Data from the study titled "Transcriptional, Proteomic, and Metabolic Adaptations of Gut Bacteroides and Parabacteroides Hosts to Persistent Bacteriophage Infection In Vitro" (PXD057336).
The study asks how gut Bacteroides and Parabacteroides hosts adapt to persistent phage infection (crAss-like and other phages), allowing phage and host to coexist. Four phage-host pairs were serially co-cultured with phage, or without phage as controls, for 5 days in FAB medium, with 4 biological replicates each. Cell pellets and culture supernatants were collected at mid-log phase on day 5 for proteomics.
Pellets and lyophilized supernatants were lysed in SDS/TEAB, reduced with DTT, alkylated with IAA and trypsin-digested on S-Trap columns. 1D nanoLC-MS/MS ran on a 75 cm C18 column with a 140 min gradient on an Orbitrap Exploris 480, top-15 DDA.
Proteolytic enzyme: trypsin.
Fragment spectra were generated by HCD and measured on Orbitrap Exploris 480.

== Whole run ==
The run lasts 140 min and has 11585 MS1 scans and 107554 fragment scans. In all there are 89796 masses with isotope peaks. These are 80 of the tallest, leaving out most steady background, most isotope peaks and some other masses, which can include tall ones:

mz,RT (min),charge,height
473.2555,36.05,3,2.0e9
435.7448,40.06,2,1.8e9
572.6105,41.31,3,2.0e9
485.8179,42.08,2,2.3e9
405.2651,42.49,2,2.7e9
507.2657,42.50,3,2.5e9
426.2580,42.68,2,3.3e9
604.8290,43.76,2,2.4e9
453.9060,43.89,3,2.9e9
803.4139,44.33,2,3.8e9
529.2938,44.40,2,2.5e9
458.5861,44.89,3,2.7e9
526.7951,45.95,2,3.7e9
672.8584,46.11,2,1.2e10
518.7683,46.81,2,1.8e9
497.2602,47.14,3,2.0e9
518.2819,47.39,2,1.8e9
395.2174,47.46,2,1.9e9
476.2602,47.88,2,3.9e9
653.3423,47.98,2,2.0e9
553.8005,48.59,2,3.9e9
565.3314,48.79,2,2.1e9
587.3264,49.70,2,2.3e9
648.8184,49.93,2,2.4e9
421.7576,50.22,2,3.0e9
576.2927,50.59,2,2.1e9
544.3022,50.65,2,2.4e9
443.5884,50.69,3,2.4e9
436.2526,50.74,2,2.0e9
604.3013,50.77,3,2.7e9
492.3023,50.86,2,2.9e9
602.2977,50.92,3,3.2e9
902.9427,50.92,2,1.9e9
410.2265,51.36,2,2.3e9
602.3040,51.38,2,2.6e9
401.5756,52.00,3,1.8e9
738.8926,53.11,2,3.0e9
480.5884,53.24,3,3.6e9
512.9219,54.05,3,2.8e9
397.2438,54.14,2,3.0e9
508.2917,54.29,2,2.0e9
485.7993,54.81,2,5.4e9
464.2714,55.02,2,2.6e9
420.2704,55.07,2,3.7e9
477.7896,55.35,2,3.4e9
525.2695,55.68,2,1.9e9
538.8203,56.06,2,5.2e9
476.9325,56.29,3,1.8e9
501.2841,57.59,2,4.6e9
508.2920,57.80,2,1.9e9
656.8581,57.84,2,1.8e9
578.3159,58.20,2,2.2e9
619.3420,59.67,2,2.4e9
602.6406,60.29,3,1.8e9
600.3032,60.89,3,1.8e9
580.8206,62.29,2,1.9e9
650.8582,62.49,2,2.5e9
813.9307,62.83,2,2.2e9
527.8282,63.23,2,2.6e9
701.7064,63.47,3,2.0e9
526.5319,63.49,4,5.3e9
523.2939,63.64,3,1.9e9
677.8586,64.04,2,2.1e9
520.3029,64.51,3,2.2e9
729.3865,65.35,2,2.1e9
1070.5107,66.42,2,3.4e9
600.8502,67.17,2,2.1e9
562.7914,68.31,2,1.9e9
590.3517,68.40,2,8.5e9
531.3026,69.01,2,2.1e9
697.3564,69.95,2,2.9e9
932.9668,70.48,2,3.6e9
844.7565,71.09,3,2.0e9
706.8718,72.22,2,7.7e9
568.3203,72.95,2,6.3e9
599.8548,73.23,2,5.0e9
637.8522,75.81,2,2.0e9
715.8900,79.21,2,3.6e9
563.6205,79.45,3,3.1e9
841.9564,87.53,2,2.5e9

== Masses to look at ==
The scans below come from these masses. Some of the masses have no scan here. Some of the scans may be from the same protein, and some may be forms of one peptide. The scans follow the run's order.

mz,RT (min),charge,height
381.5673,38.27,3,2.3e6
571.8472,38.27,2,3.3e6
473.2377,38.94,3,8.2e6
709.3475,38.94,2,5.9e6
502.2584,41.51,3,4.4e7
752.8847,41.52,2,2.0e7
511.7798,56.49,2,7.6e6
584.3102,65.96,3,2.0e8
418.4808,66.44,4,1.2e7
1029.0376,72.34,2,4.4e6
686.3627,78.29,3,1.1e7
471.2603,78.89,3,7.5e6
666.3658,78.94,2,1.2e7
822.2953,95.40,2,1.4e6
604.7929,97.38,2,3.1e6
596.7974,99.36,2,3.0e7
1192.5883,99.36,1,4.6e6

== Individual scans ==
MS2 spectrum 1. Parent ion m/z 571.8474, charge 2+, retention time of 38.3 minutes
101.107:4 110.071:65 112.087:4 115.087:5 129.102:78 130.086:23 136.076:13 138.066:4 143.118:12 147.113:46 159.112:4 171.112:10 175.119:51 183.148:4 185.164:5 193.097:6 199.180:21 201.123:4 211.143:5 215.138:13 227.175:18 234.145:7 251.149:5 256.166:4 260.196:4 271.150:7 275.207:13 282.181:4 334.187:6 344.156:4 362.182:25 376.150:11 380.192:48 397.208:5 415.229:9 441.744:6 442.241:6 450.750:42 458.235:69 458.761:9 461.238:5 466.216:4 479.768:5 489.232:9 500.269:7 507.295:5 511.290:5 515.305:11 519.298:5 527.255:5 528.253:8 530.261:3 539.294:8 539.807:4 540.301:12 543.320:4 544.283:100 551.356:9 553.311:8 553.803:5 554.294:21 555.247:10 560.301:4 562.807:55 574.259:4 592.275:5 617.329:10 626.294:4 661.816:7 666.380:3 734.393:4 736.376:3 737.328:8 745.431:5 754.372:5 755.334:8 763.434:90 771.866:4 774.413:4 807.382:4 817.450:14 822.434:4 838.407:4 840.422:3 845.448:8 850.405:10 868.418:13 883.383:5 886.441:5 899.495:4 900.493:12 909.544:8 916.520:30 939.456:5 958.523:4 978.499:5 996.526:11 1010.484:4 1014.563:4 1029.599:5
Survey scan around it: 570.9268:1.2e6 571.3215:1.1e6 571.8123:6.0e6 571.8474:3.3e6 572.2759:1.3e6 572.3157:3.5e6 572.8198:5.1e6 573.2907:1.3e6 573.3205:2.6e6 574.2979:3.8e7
Interpretation: LLVTRPTQSK
Conf.: 0.99
Other possibilities: none
From: Alpha-mannosidase (DW712_19115, A0A414L3M1, Bacteroides intestinalis)
Ion assignments: 147.11 [y1]; 234.15 [y2]; 560.30 [y5]; 817.45 [y7]; 916.52 [y8]; 458.76 [y8 2+]; 1029.60 [y9]; 515.31 [y9 2+]; 227.18 [b2]; 909.54 [b8]; 129.10 [y1-H2O]; 130.09 [y1-NH3]; 899.50 [y8-NH3]; 199.18 [a2]; 101.11 [imm. K]; 112.09 [imm. R-NH3]
Likely interfering peptide: ELHPDYLKK, charge 2, m/z 571.81; its peaks: 275.21 [y2]; 380.19 [b3]; 551.36 [y4]; 592.28 [b5]; 666.38 [y5]; 755.33 [b6]; 763.43 [y6]; 868.42 [b7]; 900.49 [y7]

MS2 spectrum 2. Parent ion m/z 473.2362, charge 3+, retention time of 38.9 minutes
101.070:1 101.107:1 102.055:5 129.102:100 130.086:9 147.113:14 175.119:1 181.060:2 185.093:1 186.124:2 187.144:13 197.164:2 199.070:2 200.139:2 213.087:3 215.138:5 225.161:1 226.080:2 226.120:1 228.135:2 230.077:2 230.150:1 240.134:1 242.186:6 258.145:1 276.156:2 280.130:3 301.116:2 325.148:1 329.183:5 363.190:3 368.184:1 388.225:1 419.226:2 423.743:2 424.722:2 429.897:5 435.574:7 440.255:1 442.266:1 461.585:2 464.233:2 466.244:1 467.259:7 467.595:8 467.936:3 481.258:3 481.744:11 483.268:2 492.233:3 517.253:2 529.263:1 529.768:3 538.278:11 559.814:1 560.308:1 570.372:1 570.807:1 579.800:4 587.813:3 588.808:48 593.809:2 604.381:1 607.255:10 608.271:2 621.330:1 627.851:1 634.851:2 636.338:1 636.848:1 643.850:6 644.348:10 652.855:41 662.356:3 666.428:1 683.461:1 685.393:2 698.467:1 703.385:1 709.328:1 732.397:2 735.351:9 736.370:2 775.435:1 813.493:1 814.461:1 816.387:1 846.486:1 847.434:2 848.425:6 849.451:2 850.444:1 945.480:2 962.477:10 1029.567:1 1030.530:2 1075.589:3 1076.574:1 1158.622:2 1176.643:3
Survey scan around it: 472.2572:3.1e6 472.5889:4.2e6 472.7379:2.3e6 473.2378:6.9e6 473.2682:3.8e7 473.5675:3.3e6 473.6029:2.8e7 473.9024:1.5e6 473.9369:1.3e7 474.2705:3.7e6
Interpretation: ENVNDALDKASNK
Conf.: 0.90
Other possibilities: none
From: YtxH domain-containing protein (DWX27_03755, A0A412PGF4, Bacteroides intestinalis)
Ion assignments: 147.11 [y1]; 419.23 [y4]; 662.36 [y6]; 775.44 [y7]; 388.23 [y7 2+]; 846.49 [y8]; 423.74 [y8 2+]; 481.26 [y9 2+]; 538.28 [y10 2+]; 587.81 [y11 2+]; 129.10 [y1-H2O]; 130.09 [y1-NH3]; 644.35 [y6-H2O]; 529.26 [y10-H2O 2+]; 529.77 [y10-NH3 2+]; 226.08 [b2-H2O]; 325.15 [b3-H2O]; 102.06 [a1]; 101.11 [imm. K]

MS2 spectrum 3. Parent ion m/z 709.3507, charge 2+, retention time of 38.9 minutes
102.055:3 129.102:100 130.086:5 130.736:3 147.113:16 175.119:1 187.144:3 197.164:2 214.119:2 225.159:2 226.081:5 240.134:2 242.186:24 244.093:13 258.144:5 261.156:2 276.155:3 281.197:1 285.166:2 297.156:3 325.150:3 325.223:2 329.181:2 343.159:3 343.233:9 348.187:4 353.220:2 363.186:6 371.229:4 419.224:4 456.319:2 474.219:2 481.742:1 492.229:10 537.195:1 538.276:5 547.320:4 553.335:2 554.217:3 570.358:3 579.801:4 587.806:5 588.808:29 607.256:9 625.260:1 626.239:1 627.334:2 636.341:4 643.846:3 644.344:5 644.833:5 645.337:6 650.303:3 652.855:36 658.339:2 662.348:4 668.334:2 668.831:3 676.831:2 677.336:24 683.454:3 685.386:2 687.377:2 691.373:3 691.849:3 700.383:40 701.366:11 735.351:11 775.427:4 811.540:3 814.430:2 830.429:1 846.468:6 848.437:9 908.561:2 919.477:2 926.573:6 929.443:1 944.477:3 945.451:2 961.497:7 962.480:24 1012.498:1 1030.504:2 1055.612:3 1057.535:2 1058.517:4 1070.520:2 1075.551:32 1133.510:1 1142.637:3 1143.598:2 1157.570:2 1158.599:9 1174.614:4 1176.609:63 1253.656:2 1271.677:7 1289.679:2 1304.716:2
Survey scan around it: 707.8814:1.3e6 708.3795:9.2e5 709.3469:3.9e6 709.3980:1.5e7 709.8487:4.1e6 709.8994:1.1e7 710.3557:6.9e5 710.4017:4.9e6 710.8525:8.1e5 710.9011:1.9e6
The same neutral mass as scan 2, at another charge and at about the same time. Recurring here: scan 2's y1, y4, y6, y7, y8, y10 2+ and y11 2+.
Interpretation: ENVNDALDKASNK
Conf.: 0.99
Other possibilities: none
From: YtxH domain-containing protein (DWX27_03755, A0A412PGF4, Bacteroides intestinalis)
Ion assignments: 147.11 [y1]; 261.16 [y2]; 348.19 [y3]; 419.22 [y4]; 547.32 [y5]; 662.35 [y6]; 775.43 [y7]; 846.47 [y8]; 961.50 [y9]; 1075.55 [y10]; 538.28 [y10 2+]; 1174.61 [y11]; 587.81 [y11 2+]; 644.83 [y12 2+]; 244.09 [b2]; 343.16 [b3]; 1070.52 [b10]; 129.10 [y1-H2O]; 130.09 [y1-NH3]; 644.34 [y6-H2O]; 944.48 [y9-NH3]; 1057.54 [y10-H2O]; 1058.52 [y10-NH3]; 1157.57 [y11-NH3]; 226.08 [b2-H2O]; 325.15 [b3-H2O]; 554.22 [b5-H2O]; 625.26 [b6-H2O]; 626.24 [b6-NH3]; 102.06 [a1]; 645.34 [y12 2+ isotope]
Likely interfering peptide: IKTLNLKDESEK, charge 2, m/z 709.40; its peaks: 242.19 [b2]; 276.16 [y2]; 343.23 [b3]; 363.19 [y3]; 456.32 [b4]; 492.23 [y4]; 570.36 [b5]; 607.26 [y5]; 735.35 [y6]; 811.54 [b7]; 848.44 [y7]; 926.57 [b8]; 962.48 [y8]; 1055.61 [b9]; 1142.64 [b10]; 1176.61 [y10]; 1271.68 [b11]

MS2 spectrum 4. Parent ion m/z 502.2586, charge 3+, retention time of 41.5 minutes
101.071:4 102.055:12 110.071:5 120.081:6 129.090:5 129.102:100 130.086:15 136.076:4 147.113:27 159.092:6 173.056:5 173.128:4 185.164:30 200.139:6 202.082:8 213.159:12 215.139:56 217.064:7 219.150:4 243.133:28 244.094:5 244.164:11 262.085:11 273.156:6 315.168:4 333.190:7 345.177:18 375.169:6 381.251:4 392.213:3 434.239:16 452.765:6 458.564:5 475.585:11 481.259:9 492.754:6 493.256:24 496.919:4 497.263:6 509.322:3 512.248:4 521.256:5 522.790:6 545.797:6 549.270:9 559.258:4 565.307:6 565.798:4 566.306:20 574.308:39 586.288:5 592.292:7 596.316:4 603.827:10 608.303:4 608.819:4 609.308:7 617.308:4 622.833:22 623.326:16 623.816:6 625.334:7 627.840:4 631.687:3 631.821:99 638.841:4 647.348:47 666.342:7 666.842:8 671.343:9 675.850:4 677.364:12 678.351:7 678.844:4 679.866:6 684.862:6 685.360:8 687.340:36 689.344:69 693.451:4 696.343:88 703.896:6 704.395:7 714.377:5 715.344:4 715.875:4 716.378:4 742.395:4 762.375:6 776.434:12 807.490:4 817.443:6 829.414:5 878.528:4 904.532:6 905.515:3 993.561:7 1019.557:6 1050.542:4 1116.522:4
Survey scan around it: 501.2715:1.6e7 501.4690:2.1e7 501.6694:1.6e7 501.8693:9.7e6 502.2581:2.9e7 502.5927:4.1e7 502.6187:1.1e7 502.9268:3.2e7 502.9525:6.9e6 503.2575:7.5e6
Interpretation: IEDGADKVKDTWK
Conf.: 0.99
Other possibilities: none
From: YtxH domain-containing protein (DWX27_03755, A0A412PGF4, Bacteroides intestinalis)
Ion assignments: 147.11 [y1]; 333.19 [y2]; 434.24 [y3]; 549.27 [y4]; 677.36 [y5]; 776.43 [y6]; 452.77 [y7 2+]; 1019.56 [y8]; 545.80 [y9 2+]; 574.31 [y10 2+]; 631.82 [y11 2+]; 696.34 [y12 2+]; 243.13 [b2]; 129.10 [y1-H2O]; 130.09 [y1-NH3]; 565.31 [y10-H2O 2+]; 565.80 [y10-NH3 2+]; 687.34 [y12-H2O 2+]; 215.14 [a2]; 244.09 [DGA internal]; 315.17 [ADK internal]; 345.18 [KDT internal]; 102.06 [imm. E]; 159.09 [imm. W]
Likely interfering peptide: M(+15.99)NLSNLKPAEGSTK, charge 3, m/z 502.59; its peaks: 262.09 [b2]; 375.17 [b3]; 392.21 [y4]; 521.26 [y5]; 592.29 [y6]; 689.34 [y7]; 817.44 [y8]

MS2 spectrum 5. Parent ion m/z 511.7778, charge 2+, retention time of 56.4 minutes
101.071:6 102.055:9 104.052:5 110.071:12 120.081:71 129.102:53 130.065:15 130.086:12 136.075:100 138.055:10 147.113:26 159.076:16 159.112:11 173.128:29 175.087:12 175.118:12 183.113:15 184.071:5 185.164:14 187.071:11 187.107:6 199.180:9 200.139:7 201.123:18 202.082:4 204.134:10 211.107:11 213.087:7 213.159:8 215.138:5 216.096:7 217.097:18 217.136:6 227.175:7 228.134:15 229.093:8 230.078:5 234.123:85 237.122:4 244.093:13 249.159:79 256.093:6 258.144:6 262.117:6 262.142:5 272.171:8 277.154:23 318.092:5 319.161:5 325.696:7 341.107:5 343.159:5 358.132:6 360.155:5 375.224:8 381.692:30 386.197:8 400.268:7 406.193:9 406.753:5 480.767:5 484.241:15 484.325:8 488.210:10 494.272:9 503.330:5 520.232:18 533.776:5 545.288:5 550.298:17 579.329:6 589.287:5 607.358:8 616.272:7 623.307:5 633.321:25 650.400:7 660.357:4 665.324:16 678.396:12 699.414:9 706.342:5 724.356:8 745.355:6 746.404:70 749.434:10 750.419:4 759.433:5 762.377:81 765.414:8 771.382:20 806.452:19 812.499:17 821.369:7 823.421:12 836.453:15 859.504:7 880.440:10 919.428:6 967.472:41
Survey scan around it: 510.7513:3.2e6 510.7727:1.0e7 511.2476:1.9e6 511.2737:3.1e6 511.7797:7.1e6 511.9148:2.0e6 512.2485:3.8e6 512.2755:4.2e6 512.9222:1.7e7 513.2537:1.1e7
Interpretation: YILLNSDGK
Conf.: 0.99
Other possibilities: none
From: TlpA family protein disulfide reductase (DWZ32_02260, A0AB37MG55, Bacteroides intestinalis)
Ion assignments: 147.11 [y1]; 204.13 [y2]; 319.16 [y3]; 406.19 [y4]; 520.23 [y5]; 633.32 [y6]; 746.40 [y7]; 277.15 [b2]; 129.10 [y1-H2O]; 130.09 [y1-NH3]; 187.11 [y2-NH3]; 249.16 [a2]; 136.08 [imm. Y]

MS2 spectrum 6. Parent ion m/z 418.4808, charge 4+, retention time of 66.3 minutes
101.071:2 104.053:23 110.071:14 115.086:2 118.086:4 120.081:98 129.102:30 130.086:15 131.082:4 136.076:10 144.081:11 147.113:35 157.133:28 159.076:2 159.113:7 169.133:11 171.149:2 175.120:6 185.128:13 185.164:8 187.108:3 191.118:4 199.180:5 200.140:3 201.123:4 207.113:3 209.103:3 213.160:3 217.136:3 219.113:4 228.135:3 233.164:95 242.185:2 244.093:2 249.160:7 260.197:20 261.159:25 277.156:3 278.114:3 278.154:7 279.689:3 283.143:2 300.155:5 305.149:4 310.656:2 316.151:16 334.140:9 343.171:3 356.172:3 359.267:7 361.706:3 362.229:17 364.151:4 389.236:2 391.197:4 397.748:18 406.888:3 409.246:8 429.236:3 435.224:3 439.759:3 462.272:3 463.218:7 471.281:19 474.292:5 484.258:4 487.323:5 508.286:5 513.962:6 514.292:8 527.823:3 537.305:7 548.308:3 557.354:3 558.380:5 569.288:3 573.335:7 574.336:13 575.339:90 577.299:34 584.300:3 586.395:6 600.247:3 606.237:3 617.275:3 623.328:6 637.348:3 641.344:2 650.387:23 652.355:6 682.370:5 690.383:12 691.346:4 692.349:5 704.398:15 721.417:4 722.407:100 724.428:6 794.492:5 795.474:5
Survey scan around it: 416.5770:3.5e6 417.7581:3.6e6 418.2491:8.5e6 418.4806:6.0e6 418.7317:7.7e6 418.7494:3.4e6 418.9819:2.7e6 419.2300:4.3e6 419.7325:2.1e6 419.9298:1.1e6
Interpretation: MKDQNLFAHVNLLK
Conf.: 0.75
Other possibilities: MKDQNIFAHVNLLK (prob. 0.20)
From: PhoH family protein (DWX27_07780, A0A3E4I5E6, Bacteroides intestinalis)
Ion assignments, taking the likeliest candidate: 147.11 [y1]; 260.20 [y2]; 487.32 [y4]; 586.40 [y5]; 362.23 [y6 2+]; 794.49 [y7]; 397.75 [y7 2+]; 471.28 [y8 2+]; 527.82 [y9 2+]; 513.96 [y13 3+]; 617.28 [b5]; 129.10 [y1-H2O]; 130.09 [y1-NH3]; 242.19 [y2-H2O]; 389.24 [y7-NH3 2+]; 600.25 [b5-NH3]; 356.17 [FAH internal]; 101.07 [imm. Q]; 104.05 [imm. M]; 110.07 [imm. H]; 120.08 [imm. F]; 514.29 [y13 3+ isotope]

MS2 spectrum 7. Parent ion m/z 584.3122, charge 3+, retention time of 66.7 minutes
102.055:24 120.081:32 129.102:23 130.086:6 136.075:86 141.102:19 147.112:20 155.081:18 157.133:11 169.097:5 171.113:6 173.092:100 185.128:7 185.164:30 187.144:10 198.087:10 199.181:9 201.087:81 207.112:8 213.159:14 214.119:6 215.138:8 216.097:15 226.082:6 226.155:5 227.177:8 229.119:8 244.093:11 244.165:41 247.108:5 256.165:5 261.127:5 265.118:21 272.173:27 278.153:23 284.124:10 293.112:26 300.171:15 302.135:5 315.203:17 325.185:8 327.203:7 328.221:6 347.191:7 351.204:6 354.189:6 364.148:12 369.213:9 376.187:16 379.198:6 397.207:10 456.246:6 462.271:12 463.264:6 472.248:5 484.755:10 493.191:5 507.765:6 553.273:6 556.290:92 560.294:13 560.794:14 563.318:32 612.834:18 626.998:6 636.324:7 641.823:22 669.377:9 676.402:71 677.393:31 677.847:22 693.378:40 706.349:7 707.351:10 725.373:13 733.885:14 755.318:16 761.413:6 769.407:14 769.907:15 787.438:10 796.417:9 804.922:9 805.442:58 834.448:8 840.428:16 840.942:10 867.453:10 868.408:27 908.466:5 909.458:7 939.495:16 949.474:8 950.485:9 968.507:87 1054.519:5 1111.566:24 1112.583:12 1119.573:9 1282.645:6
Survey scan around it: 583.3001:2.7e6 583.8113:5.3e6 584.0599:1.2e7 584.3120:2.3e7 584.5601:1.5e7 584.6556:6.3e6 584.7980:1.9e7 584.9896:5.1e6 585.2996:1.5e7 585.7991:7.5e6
Interpretation: unidentified
Seems to contain ions of: AEYELTFAPK, charge 2, m/z 584.79; its peaks: 147.11 [y1]; 201.09 [b2]; 244.17 [y2]; 315.20 [y3]; 364.15 [b3]; 462.27 [y4]; 493.19 [b4]; 563.32 [y5]; 676.40 [y6]; 805.44 [y7]; 968.51 [y8]

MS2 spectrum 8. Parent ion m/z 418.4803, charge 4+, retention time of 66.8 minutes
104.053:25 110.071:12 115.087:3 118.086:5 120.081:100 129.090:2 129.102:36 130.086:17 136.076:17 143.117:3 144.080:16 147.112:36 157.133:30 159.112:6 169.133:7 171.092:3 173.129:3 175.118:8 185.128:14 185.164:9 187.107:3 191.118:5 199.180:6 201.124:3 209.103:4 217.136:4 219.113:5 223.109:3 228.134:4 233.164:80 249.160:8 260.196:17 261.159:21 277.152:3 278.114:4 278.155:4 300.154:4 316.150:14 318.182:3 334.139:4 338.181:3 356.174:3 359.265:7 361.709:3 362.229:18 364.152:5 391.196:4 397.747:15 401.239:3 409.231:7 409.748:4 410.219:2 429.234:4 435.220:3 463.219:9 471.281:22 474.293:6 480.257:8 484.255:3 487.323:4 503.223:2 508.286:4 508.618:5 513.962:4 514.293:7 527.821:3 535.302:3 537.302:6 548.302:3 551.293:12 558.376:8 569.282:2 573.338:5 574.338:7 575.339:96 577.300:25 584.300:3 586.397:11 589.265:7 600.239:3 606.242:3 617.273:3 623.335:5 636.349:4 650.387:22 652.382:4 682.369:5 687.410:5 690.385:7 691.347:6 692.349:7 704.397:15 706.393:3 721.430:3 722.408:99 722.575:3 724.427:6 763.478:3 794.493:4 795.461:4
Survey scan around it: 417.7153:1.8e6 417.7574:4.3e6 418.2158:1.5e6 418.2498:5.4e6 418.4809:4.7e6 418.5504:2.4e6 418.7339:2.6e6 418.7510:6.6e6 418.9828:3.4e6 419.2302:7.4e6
Interpretation: MKDQNLFAHVNLLK
Conf.: 0.75
Other possibilities: MKDQNIFAHVNLLK (prob. 0.20)
From: PhoH family protein (DWX27_07780, A0A3E4I5E6, Bacteroides intestinalis)
Ion assignments, taking the likeliest candidate: 147.11 [y1]; 260.20 [y2]; 487.32 [y4]; 586.40 [y5]; 362.23 [y6 2+]; 794.49 [y7]; 397.75 [y7 2+]; 471.28 [y8 2+]; 527.82 [y9 2+]; 706.39 [y12 2+]; 513.96 [y13 3+]; 503.22 [b4]; 617.27 [b5]; 129.10 [y1-H2O]; 130.09 [y1-NH3]; 600.24 [b5-NH3]; 356.17 [FAH internal]; 104.05 [imm. M]; 110.07 [imm. H]; 120.08 [imm. F]

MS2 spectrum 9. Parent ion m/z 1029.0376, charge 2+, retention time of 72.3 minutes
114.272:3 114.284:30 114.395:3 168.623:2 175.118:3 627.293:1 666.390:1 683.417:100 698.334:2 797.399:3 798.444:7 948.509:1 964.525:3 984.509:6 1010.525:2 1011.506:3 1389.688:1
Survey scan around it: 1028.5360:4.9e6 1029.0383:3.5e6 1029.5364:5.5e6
Interpretation: IGNGVNIQDGSVLHTLYEK
Conf.: 0.60
Other possibilities: none
From: Bacterial transferase hexapeptide repeat protein (HMPREF2531_03433, A0A139L2V4, Bacteroides intestinalis), if the peptide is right
Ion assignments: 1389.69 [y12]

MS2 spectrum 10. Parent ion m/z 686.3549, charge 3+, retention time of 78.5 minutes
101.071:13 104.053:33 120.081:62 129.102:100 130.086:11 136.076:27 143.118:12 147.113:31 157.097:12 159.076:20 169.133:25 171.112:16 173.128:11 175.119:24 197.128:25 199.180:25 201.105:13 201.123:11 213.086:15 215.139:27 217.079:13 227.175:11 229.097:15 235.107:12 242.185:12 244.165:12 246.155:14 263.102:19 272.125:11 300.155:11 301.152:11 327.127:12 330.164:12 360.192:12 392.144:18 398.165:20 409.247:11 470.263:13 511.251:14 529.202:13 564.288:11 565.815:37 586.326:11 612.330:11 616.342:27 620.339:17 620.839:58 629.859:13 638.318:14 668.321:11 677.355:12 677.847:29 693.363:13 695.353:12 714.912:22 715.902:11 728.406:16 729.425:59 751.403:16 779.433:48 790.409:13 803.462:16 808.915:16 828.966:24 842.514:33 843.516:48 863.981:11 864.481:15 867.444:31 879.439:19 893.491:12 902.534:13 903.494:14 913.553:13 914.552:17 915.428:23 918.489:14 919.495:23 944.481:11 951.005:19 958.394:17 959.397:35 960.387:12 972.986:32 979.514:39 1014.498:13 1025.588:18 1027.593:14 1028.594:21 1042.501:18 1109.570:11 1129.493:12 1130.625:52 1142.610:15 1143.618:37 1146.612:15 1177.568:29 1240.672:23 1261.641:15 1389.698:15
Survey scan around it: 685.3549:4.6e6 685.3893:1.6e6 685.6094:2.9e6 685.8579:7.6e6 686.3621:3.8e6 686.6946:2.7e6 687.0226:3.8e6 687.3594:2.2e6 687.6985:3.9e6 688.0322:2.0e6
Interpretation: IGNGVNIQDGSVLHTLYEK
Conf.: 0.90
Other possibilities: none
From: Bacterial transferase hexapeptide repeat protein (HMPREF2531_03433, A0A139L2V4, Bacteroides intestinalis)
Ion assignments: 147.11 [y1]; 790.41 [y6]; 903.49 [y7]; 1146.61 [y10]; 1261.64 [y11]; 1389.70 [y12]; 695.35 [y12 2+]; 808.92 [y14 2+]; 171.11 [b2]; 129.10 [y1-H2O]; 130.09 [y1-NH3]; 143.12 [a2]; 101.07 [imm. Q]; 136.08 [imm. Y]
Likely interfering peptide: MPDNAIIQEIAR, charge 2, m/z 685.86; its peaks: 175.12 [y1]; 246.16 [y2]; 616.34 [y5]; 729.43 [y6]; 842.51 [y7]; 1027.59 [y9]; 1142.61 [y10]

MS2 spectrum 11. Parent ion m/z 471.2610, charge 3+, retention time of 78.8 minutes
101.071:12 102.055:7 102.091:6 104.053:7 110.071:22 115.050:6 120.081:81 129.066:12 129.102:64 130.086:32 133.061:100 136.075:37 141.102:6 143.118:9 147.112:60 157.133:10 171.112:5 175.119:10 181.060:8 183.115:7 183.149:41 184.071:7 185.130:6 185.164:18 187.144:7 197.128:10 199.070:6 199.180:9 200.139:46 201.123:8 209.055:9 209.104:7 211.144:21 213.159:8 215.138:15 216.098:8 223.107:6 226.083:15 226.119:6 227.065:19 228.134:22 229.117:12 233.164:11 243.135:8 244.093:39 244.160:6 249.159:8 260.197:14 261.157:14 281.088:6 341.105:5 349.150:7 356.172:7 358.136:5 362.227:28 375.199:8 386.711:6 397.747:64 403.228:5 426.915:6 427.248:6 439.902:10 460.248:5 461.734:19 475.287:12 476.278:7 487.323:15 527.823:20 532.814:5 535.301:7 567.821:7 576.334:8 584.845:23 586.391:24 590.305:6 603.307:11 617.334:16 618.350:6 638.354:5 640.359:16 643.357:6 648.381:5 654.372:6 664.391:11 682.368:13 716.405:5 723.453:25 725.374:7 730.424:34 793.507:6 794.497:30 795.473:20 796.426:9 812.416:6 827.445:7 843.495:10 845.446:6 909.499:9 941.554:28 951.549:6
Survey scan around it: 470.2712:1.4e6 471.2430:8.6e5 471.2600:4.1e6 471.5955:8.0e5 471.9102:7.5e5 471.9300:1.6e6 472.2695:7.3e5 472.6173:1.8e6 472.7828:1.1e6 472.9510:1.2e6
Interpretation: DQNLFAHVNLLK
Conf.: 0.75
Other possibilities: DQNIFAHVNLLK (prob. 0.20)
From: PhoH family protein (DWX27_07780, A0A3E4I5E6, Bacteroides intestinalis)
Ion assignments, taking the likeliest candidate: 147.11 [y1]; 260.20 [y2]; 187.14 [y3 2+]; 487.32 [y4]; 586.39 [y5]; 723.45 [y6]; 362.23 [y6 2+]; 397.75 [y7 2+]; 941.55 [y8]; 527.82 [y9 2+]; 584.85 [y10 2+]; 244.09 [b2]; 358.14 [b3]; 129.10 [y1-H2O]; 130.09 [y1-NH3]; 576.33 [y10-NH3 2+]; 640.36 [y11-NH3 2+]; 226.08 [b2-H2O]; 227.07 [b2-NH3]; 341.11 [b3-NH3]; 216.10 [a2]; 356.17 [FAH internal]; 375.20 [NLF internal]; 101.07 [imm. Q]; 110.07 [imm. H]; 120.08 [imm. F]

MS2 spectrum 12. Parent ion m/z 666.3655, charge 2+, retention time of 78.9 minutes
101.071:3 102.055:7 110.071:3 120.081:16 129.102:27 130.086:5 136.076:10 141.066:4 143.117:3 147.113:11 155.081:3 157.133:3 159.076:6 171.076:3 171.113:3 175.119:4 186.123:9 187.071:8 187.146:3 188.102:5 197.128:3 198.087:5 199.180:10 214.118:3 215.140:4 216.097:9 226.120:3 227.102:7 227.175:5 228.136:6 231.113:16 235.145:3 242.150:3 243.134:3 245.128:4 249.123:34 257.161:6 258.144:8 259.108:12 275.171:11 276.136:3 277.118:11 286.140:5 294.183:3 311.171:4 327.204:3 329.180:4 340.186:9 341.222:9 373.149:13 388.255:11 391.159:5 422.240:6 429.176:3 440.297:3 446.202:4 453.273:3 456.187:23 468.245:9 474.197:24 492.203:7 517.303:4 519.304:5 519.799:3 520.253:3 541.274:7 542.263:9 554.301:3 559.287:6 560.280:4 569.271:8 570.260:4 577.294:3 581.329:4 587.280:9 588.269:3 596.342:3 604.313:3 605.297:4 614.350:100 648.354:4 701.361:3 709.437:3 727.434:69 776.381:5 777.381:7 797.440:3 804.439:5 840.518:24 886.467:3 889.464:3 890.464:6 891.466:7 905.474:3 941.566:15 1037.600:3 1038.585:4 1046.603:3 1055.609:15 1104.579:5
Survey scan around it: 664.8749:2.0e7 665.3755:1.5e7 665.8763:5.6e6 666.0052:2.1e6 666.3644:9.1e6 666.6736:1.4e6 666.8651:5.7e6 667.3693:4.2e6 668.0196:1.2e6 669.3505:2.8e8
Interpretation: EFNTIIPEIQK
Conf.: 0.99
Other possibilities: none
From: TlpA family protein disulfide reductase (DWZ32_02260, A0AB37MG55, Bacteroides intestinalis)
Ion assignments: 147.11 [y1]; 275.17 [y2]; 388.26 [y3]; 517.30 [y4]; 614.35 [y5]; 727.43 [y6]; 840.52 [y7]; 941.57 [y8]; 1055.61 [y9]; 277.12 [b2]; 391.16 [b3]; 492.20 [b4]; 605.30 [b5]; 129.10 [y1-H2O]; 130.09 [y1-NH3]; 257.16 [y2-H2O]; 258.14 [y2-NH3]; 596.34 [y5-H2O]; 1037.60 [y9-H2O]; 1038.59 [y9-NH3]; 519.30 [y9-H2O 2+]; 519.80 [y9-NH3 2+]; 259.11 [b2-H2O]; 373.15 [b3-H2O]; 474.20 [b4-H2O]; 587.28 [b5-H2O]; 588.27 [b5-NH3]; 102.06 [a1]; 249.12 [a2]; 577.29 [a5]; 187.15 [TI-CO internal]; 188.10 [NT-CO internal]; 197.13 [TI-H2O internal]; 198.09 [NT-H2O internal]; 199.18 [II-CO internal]; 215.14 [TI internal]; 216.10 [NT internal]; 227.10 [PE internal]; 227.18 [II internal]; 242.15 [IQ internal]; 243.13 [EI internal]; 311.17 [NTI-H2O internal]; 329.18 [NTI internal]; 340.19 [IPE internal]; 453.27 [IIPE internal]; 468.25 [PEIQ internal]; 101.07 [imm. Q]; 120.08 [imm. F]

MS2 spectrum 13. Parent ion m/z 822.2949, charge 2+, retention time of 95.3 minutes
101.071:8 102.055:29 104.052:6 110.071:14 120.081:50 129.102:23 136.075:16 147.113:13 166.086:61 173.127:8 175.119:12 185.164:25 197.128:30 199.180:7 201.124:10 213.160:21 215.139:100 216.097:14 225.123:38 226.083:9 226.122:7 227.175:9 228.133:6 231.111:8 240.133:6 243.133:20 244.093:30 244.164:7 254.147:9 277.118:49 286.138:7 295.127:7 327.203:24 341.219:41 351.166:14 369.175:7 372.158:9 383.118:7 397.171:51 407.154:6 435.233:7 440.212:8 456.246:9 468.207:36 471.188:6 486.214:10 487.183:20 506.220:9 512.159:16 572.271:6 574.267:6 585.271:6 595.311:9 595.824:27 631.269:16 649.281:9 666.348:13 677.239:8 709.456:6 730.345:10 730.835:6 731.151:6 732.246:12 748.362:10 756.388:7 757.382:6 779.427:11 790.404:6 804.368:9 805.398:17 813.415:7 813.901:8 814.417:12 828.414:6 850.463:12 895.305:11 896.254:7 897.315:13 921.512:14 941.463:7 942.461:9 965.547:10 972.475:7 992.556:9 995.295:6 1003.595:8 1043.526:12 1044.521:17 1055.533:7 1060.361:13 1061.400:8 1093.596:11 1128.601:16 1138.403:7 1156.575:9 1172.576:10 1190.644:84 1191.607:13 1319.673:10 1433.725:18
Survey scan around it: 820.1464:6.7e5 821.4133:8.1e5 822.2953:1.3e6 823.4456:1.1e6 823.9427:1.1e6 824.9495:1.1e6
Interpretation: not identified

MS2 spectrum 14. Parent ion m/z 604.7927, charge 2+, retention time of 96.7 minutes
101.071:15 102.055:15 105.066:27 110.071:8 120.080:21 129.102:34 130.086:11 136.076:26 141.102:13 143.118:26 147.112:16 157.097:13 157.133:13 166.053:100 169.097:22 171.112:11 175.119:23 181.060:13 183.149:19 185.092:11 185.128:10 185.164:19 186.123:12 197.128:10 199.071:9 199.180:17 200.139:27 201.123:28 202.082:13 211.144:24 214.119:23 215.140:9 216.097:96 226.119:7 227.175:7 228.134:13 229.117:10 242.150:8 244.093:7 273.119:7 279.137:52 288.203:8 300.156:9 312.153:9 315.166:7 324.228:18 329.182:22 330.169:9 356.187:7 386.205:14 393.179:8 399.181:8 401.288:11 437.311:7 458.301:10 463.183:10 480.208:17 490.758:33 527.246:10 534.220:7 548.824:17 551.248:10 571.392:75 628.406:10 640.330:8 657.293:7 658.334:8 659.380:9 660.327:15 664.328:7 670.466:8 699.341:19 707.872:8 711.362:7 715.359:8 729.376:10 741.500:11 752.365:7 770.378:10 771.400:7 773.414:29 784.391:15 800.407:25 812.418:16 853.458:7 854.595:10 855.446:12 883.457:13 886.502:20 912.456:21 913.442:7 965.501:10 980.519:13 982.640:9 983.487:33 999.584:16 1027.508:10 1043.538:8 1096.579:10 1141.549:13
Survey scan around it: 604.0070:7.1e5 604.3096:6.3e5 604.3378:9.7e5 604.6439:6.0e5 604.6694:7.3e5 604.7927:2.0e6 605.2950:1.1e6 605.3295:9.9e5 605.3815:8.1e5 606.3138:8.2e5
Interpretation: SQLSELASNLM(+15.99)
Conf.: 0.99
Other possibilities: none
From: PhoH family protein (DWX27_07780, A0A3E4I5E6, Bacteroides intestinalis)
Ion assignments: 166.05 [y1]; 279.14 [y2]; 393.18 [y3]; 480.21 [y4]; 551.25 [y5]; 664.33 [y6]; 216.10 [b2]; 329.18 [b3]; 658.33 [b6]; 729.38 [b7]; 1043.54 [b10]; 215.14 [y2-CH4SO]; 463.18 [y4-NH3]; 534.22 [y5-NH3]; 199.07 [b2-NH3]; 312.15 [b3-NH3]; 527.25 [b5-H2O]; 640.33 [b6-H2O]; 711.36 [b7-H2O]; 273.12 [ASN internal]; 315.17 [SNL internal]; 386.21 [LASN internal]; 101.07 [imm. Q]; 102.06 [imm. E]
Likely interfering peptide: KLLDQGEAGDNVGLLLR, charge 3, m/z 604.34; its peaks: 175.12 [y1]; 288.20 [y2]; 401.29 [y3]; 571.39 [y5]; 1027.51 [b10]; 1141.55 [b11]

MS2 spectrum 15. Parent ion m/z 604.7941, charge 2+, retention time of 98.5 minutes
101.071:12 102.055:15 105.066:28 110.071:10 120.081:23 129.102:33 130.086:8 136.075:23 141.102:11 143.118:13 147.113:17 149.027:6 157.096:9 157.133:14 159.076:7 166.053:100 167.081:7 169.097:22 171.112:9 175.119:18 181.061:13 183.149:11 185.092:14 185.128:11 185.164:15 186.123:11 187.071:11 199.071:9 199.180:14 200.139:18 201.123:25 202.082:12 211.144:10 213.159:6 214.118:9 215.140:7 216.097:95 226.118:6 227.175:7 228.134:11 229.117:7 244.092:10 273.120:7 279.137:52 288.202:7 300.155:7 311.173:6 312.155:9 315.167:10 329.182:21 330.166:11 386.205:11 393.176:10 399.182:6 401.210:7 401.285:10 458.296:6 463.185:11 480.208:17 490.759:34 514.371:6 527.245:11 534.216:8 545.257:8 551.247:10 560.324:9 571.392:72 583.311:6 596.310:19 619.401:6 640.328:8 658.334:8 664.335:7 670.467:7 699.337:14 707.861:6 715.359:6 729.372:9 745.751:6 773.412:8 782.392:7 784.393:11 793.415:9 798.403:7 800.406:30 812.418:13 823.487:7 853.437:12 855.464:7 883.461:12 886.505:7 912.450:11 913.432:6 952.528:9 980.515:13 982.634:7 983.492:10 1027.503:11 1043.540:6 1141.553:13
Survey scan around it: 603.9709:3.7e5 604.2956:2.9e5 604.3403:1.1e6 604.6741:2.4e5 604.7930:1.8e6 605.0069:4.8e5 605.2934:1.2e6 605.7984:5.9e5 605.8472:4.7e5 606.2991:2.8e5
Same precursor as scan 14, but 2 min later. Recurring here: that scan's b7, b10, y1, y2, y3, y4, y5 and y6.
Interpretation: SQLSELASNLM(+15.99)
Conf.: 0.99
Other possibilities: none
From: PhoH family protein (DWX27_07780, A0A3E4I5E6, Bacteroides intestinalis)
Ion assignments: 166.05 [y1]; 279.14 [y2]; 393.18 [y3]; 480.21 [y4]; 551.25 [y5]; 664.34 [y6]; 216.10 [b2]; 329.18 [b3]; 545.26 [b5]; 658.33 [b6]; 729.37 [b7]; 1043.54 [b10]; 215.14 [y2-CH4SO]; 463.19 [y4-NH3]; 534.22 [y5-NH3]; 199.07 [b2-NH3]; 311.17 [b3-H2O]; 312.16 [b3-NH3]; 399.18 [b4-NH3]; 527.25 [b5-H2O]; 640.33 [b6-H2O]; 798.40 [b8-H2O]; 912.45 [b9-H2O]; 913.43 [b9-NH3]; 273.12 [ASN internal]; 315.17 [SNL internal]; 330.17 [LSE internal]; 386.21 [LASN internal]; 101.07 [imm. Q]; 102.06 [imm. E]
Likely interfering peptide: KLLDQGEAGDNVGLLLR, charge 3, m/z 604.34; its peaks: 175.12 [y1]; 288.20 [y2]; 401.29 [y3]; 514.37 [y4]; 571.39 [y5]; 1027.50 [b10]; 1141.55 [b11]

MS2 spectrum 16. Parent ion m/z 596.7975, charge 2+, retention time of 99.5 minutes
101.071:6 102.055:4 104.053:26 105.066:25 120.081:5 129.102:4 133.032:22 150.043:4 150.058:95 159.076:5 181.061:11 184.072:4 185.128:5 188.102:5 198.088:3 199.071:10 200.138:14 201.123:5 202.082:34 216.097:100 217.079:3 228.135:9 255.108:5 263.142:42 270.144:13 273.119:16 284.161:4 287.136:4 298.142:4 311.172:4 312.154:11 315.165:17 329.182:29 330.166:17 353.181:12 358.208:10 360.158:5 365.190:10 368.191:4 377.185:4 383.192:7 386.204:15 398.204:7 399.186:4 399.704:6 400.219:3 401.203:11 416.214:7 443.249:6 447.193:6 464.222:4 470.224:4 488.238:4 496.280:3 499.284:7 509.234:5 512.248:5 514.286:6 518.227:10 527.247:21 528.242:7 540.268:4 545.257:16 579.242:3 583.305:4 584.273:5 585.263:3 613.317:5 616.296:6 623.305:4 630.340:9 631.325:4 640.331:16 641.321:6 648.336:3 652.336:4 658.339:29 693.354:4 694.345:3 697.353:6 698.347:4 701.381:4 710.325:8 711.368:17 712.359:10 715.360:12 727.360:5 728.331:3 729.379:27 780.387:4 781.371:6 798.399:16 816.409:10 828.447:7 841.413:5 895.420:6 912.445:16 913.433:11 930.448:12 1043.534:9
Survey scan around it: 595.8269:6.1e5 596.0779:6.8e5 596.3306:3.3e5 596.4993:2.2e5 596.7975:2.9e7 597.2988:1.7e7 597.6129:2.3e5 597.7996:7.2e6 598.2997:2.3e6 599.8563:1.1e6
Relative to scan 14, this peptide measures about 15.99 Da lighter. Shared peaks include that scan's b2, b3, b6, b7 and b10. Shifted by that mass: that scan's y1 to 150.06, y2 to 263.14, y3 to 377.19, y4 to 464.22, y6 to 648.34.
Interpretation: SQLSELASNLM
Conf.: 0.98
Other possibilities: none
From: PhoH family protein (DWX27_07780, A0A3E4I5E6, Bacteroides intestinalis)
Ion assignments: 150.06 [y1]; 263.14 [y2]; 377.19 [y3]; 464.22 [y4]; 648.34 [y6]; 216.10 [b2]; 329.18 [b3]; 416.21 [b4]; 545.26 [b5]; 658.34 [b6]; 729.38 [b7]; 816.41 [b8]; 930.45 [b9]; 1043.53 [b10]; 360.16 [y3-NH3]; 447.19 [y4-NH3]; 518.23 [y5-NH3]; 198.09 [b2-H2O]; 199.07 [b2-NH3]; 311.17 [b3-H2O]; 312.15 [b3-NH3]; 398.20 [b4-H2O]; 399.19 [b4-NH3]; 527.25 [b5-H2O]; 640.33 [b6-H2O]; 711.37 [b7-H2O]; 798.40 [b8-H2O]; 912.45 [b9-H2O]; 913.43 [b9-NH3]; 188.10 [a2]; 701.38 [a7]; 159.08 [AS internal]; 184.07 [SN-H2O internal]; 185.13 [LA internal]; 200.14 [NL-CO internal]; 201.12 [LS internal]; 202.08 [SN internal]; 228.14 [NL internal]; 255.11 [ASN-H2O internal]; 273.12 [ASN internal]; 315.17 [SNL internal]; 330.17 [LSE internal]; 386.20 [LASN internal]; 401.20 [SELA internal]; 443.25 [LSEL internal]; 101.07 [imm. Q]; 102.06 [imm. E]; 104.05 [imm. M]

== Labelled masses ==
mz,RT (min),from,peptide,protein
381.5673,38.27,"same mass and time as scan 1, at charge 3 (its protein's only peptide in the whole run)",LLVTRPTQSK,Alpha-mannosidase (A0A414L3M1) (rests on one peptide)
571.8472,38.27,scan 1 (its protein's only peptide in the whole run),LLVTRPTQSK,Alpha-mannosidase (A0A414L3M1) (rests on one peptide)
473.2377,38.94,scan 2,ENVNDALDKASNK,YtxH domain-containing protein (A0A412PGF4)
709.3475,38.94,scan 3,ENVNDALDKASNK,YtxH domain-containing protein (A0A412PGF4)
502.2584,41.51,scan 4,IEDGADKVKDTWK,YtxH domain-containing protein (A0A412PGF4)
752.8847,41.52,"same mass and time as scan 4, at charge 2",IEDGADKVKDTWK,YtxH domain-containing protein (A0A412PGF4)
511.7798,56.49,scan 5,YILLNSDGK,TlpA family protein disulfide reductase (A0AB37MG55)
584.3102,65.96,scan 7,unassigned,-
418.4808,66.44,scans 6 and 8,MKDQNLFAHVNLLK (I or L uncertain),PhoH family protein (A0A3E4I5E6)
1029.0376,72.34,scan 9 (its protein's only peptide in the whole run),IGNGVNIQDGSVLHTLYEK (uncertain),"Bacterial transferase hexapeptide repeat protein (A0A139L2V4), if the peptide is right (rests on one peptide)"
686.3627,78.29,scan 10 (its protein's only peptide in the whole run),IGNGVNIQDGSVLHTLYEK,Bacterial transferase hexapeptide repeat protein (A0A139L2V4) (rests on one peptide)
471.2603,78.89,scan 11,DQNLFAHVNLLK (I or L uncertain),PhoH family protein (A0A3E4I5E6)
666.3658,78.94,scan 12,EFNTIIPEIQK,TlpA family protein disulfide reductase (A0AB37MG55)
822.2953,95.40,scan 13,unassigned,-
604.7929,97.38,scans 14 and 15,SQLSELASNLM(+15.99),PhoH family protein (A0A3E4I5E6)
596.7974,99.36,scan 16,SQLSELASNLM,PhoH family protein (A0A3E4I5E6)
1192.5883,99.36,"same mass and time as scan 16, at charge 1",SQLSELASNLM,PhoH family protein (A0A3E4I5E6)

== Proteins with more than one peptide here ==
- Scans 2, 3 and 4: 2 peptides of YtxH domain-containing protein (DWX27_03755, A0A412PGF4, Bacteroides intestinalis). These scans cover residues 38-63 of its 96 residues.
- Scans 5 and 12: 2 peptides of TlpA family protein disulfide reductase (DWZ32_02260, A0AB37MG55, Bacteroides intestinalis). These scans cover residues 146-156 and 448-456 of its 480 residues.
- Scans 6, 8, 11, 14, 15 and 16: 3 peptides of PhoH family protein (DWX27_07780, A0A3E4I5E6, Bacteroides intestinalis). These scans cover residues 414-427 and 431-441 of its 441 residues.